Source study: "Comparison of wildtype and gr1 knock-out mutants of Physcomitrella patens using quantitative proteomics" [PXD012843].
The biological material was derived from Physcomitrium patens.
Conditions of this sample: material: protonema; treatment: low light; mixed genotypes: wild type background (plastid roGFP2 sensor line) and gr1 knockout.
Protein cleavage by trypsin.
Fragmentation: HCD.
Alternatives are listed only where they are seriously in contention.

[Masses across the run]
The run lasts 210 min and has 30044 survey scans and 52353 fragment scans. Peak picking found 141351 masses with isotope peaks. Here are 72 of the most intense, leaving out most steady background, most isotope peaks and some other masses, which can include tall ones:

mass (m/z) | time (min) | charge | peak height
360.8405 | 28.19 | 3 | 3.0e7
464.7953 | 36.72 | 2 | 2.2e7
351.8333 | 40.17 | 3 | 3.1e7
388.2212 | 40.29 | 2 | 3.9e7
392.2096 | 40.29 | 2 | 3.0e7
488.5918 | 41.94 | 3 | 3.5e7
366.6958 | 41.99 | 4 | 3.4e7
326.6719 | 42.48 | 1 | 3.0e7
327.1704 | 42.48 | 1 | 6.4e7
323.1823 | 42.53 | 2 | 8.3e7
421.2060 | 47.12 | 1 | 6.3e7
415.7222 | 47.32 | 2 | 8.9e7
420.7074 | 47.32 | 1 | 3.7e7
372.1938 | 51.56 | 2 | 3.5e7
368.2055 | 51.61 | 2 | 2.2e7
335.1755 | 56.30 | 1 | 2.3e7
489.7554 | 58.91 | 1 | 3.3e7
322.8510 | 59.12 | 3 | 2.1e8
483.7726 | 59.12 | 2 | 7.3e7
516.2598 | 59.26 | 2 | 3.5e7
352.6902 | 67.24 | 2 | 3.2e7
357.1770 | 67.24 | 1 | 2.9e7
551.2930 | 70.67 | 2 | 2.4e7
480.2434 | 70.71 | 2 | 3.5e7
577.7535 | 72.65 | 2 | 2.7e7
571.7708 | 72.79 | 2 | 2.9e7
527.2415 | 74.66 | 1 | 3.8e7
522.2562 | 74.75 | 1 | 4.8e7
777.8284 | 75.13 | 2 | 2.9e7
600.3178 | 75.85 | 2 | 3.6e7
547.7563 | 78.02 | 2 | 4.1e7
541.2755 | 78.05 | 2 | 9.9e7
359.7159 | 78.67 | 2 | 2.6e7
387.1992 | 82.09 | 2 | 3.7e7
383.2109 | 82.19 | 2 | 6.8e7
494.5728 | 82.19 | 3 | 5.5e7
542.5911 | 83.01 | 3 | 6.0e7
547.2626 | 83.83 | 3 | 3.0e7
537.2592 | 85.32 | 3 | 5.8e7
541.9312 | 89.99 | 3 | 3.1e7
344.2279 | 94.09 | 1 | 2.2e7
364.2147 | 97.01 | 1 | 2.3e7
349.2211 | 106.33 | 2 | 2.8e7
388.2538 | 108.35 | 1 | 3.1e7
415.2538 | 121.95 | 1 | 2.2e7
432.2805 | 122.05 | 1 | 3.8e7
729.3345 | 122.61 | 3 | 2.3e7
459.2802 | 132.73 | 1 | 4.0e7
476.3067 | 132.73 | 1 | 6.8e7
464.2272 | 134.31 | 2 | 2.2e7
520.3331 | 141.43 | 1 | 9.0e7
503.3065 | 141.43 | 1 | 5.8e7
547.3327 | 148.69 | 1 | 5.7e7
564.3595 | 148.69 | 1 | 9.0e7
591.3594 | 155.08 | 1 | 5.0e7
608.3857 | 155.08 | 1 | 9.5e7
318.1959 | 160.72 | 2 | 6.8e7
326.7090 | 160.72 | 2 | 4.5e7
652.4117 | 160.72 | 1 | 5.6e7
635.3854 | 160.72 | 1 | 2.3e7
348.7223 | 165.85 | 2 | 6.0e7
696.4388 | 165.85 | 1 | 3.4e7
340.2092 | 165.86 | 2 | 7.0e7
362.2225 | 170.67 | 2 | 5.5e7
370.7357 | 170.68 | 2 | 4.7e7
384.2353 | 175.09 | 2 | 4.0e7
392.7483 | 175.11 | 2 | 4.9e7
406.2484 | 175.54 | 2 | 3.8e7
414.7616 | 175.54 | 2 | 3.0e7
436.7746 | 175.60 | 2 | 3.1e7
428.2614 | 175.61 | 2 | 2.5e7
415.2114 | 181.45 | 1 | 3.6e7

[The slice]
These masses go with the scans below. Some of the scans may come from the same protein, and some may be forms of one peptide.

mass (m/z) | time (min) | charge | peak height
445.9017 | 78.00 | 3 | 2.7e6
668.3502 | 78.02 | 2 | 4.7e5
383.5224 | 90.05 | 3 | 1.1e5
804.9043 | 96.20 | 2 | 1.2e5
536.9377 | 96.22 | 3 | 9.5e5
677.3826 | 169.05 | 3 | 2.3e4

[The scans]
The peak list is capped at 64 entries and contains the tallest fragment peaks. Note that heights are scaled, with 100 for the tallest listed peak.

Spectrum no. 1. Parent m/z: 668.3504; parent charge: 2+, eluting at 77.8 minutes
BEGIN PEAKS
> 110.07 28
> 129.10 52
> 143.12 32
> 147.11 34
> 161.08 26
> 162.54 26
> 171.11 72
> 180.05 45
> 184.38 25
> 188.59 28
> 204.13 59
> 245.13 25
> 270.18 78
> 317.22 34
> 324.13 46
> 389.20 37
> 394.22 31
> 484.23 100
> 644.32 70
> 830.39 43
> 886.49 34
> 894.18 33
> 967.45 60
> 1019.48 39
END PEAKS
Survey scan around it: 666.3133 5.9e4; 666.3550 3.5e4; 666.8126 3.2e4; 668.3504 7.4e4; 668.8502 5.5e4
Interpretation: AVVVHADPDDLGK (confidence 99%)
From: Superoxide dismutase [Cu-Zn] (PHYPA_025282, A0A2K1IVN7)
Peaks accounted for:
imm(H): 110.07
y1-H2O: 129.10
a2: 143.12
y1: 147.11
b2: 171.11
y2: 204.13
b3: 270.18
y3: 317.22
HAD internal: 324.13
y9++: 484.23
y6: 644.32
y8: 830.39
y9: 967.45
b10: 1019.48

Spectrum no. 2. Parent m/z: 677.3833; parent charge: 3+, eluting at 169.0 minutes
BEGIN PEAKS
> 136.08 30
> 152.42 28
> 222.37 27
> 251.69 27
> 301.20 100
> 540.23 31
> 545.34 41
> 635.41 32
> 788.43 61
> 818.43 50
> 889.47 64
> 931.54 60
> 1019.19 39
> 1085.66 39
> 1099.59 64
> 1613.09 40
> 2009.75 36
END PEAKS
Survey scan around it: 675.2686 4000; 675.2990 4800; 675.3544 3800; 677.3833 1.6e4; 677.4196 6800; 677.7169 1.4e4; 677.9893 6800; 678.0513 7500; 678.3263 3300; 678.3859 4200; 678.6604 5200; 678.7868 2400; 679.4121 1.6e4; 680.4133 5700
Interpretation: VSLKDFQIPLTGADSIIGR (confidence 90%)
From: Superoxide dismutase [Cu-Zn] (PHYPA_025282, A0A2K1IVN7)
Peaks accounted for:
y5: 545.34
y8: 788.43
b7: 818.43
y9: 889.47
b8: 931.54
y11: 1099.59

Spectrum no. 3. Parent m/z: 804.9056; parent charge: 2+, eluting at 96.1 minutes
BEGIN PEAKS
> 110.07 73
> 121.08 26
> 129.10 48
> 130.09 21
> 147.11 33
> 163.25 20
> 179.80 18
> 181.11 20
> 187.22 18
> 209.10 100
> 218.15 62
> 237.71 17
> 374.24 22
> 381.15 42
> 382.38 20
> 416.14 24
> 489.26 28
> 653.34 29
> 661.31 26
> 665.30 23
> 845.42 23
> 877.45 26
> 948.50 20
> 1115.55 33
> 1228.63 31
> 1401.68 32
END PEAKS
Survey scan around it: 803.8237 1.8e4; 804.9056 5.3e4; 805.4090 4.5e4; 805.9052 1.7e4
Interpretation: HAGDLGNVIAGDDGVAK (confidence 99%)
From: Superoxide dismutase [Cu-Zn] (PHYPA_025282, A0A2K1IVN7)
Peaks accounted for:
imm(H): 110.07
y1-H2O: 129.10
y1-NH3: 130.09
y1: 147.11
a2: 181.11
b2: 209.10
y2: 218.15
y4: 374.24
b4: 381.15
y5: 489.26
y7: 661.31
b7: 665.30
y9: 845.42
b9: 877.45
b10: 948.50
y13: 1228.63

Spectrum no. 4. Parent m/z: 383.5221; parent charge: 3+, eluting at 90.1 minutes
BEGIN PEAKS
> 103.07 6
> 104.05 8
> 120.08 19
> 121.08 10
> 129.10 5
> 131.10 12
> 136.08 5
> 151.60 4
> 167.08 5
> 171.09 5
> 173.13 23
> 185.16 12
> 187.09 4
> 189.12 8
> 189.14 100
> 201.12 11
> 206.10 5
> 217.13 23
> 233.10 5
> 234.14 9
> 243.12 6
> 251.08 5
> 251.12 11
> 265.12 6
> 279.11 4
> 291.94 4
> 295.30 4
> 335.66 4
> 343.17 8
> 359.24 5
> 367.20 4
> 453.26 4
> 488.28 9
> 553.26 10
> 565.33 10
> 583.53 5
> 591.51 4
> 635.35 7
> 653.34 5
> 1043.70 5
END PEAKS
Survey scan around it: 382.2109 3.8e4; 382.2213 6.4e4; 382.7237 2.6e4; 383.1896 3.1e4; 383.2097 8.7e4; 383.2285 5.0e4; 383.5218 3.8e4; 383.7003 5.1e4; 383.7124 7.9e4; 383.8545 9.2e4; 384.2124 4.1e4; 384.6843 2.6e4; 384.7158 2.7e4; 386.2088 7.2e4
Interpretation: unidentified

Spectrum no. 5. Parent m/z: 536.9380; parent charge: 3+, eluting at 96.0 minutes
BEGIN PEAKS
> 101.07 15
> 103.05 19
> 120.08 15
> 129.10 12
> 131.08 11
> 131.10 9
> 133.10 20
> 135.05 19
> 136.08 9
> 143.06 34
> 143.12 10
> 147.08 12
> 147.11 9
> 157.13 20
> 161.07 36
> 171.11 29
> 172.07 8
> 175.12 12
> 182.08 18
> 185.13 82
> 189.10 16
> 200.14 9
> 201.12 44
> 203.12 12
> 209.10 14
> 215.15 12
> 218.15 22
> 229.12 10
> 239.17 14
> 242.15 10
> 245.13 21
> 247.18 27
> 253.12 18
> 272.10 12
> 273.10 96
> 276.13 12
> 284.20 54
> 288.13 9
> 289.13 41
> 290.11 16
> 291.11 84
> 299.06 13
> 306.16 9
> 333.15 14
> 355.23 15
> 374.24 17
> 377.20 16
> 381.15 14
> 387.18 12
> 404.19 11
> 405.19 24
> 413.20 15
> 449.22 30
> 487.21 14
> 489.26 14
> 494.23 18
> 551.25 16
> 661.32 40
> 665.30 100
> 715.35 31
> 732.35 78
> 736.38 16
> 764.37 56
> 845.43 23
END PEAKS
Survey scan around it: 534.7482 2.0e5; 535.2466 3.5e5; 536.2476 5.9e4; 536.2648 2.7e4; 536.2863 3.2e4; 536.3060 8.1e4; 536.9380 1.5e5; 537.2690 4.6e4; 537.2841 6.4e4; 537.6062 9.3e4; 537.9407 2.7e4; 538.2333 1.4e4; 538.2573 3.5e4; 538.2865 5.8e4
The same neutral mass as scan 3, at another charge and at about the same time. Shared peaks include that scan's b4, b7, y1, y2, y4, y5, y7 and y9.
Interpretation: HAGDLGNVIAGDDGVAK (confidence 99%)
From: Superoxide dismutase [Cu-Zn] (PHYPA_025282, A0A2K1IVN7)
Peaks accounted for:
y1-H2O: 129.10
y1: 147.11
y2-H2O: 200.14
y2-NH3: 201.12
b2: 209.10
y2: 218.15
IAG internal: 242.15
b6++: 276.13
VIA internal: 284.20
b7++: 333.15
y4: 374.24
b4: 381.15
y5: 489.26
b5: 494.23
b6: 551.25
y7: 661.32
b7: 665.30
y8: 732.35
y16++: 736.38
b8: 764.37
y9: 845.43

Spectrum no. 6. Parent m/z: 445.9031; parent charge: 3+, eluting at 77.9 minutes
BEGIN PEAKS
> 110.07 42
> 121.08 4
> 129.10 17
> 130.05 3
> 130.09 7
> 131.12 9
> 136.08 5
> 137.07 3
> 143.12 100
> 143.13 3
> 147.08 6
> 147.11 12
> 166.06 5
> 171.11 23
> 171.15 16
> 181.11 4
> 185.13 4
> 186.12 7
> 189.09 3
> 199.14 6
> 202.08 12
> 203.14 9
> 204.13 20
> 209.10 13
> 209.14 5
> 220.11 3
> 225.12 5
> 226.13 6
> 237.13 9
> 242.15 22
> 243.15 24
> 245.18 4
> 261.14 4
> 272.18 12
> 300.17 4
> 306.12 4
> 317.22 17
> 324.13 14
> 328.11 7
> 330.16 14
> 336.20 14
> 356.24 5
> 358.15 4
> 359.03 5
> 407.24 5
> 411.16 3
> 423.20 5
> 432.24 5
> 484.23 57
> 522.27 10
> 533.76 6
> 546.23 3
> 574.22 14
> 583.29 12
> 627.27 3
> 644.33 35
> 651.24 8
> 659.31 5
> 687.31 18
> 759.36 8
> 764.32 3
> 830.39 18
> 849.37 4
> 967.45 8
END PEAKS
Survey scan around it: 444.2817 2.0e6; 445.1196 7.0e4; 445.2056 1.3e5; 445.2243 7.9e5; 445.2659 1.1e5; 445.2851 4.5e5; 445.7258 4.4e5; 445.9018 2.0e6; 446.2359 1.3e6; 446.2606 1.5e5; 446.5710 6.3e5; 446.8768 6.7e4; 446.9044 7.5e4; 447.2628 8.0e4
Same neutral mass as scan 1, in a different charge state and at about the same time. Recurring here: that scan's b2, y1, y2, y3, y6, y8, y9 and y9++.
Interpretation: AVVVHADPDDLGK (confidence 99%)
From: Superoxide dismutase [Cu-Zn] (PHYPA_025282, A0A2K1IVN7)
Peaks accounted for:
imm(H): 110.07
y1-H2O: 129.10
y1-NH3: 130.09
a2: 143.12
y1: 147.11
b2: 171.11
VV-CO internal: 171.15
HA-CO internal: 181.11
y2-H2O: 186.12
VV internal: 199.14
y2: 204.13
HA internal: 209.10
VH-CO internal: 209.14
VH internal: 237.13
y3: 317.22
HAD internal: 324.13
DPD internal: 328.11
VVH internal: 336.20
VVHA internal: 407.24
VHAD internal: 423.20
y4: 432.24
y9++: 484.23
y10++: 533.76
y11++: 583.29
y6: 644.33
y7: 759.36
y8: 830.39
y9: 967.45

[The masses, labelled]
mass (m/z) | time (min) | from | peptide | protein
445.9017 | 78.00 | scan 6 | AVVVHADPDDLGK | Superoxide dismutase [Cu-Zn] (A0A2K1IVN7)
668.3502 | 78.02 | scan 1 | AVVVHADPDDLGK | Superoxide dismutase [Cu-Zn] (A0A2K1IVN7)
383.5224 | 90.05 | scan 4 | unassigned | -
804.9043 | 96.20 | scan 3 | HAGDLGNVIAGDDGVAK | Superoxide dismutase [Cu-Zn] (A0A2K1IVN7)
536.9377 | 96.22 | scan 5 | HAGDLGNVIAGDDGVAK | Superoxide dismutase [Cu-Zn] (A0A2K1IVN7)
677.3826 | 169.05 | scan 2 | VSLKDFQIPLTGADSIIGR | Superoxide dismutase [Cu-Zn] (A0A2K1IVN7)

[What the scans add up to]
- Scans 1, 2, 3, 5 and 6: 3 peptides of Superoxide dismutase [Cu-Zn] (PHYPA_025282, A0A2K1IVN7). These scans cover residues 123-171 of its 198 residues.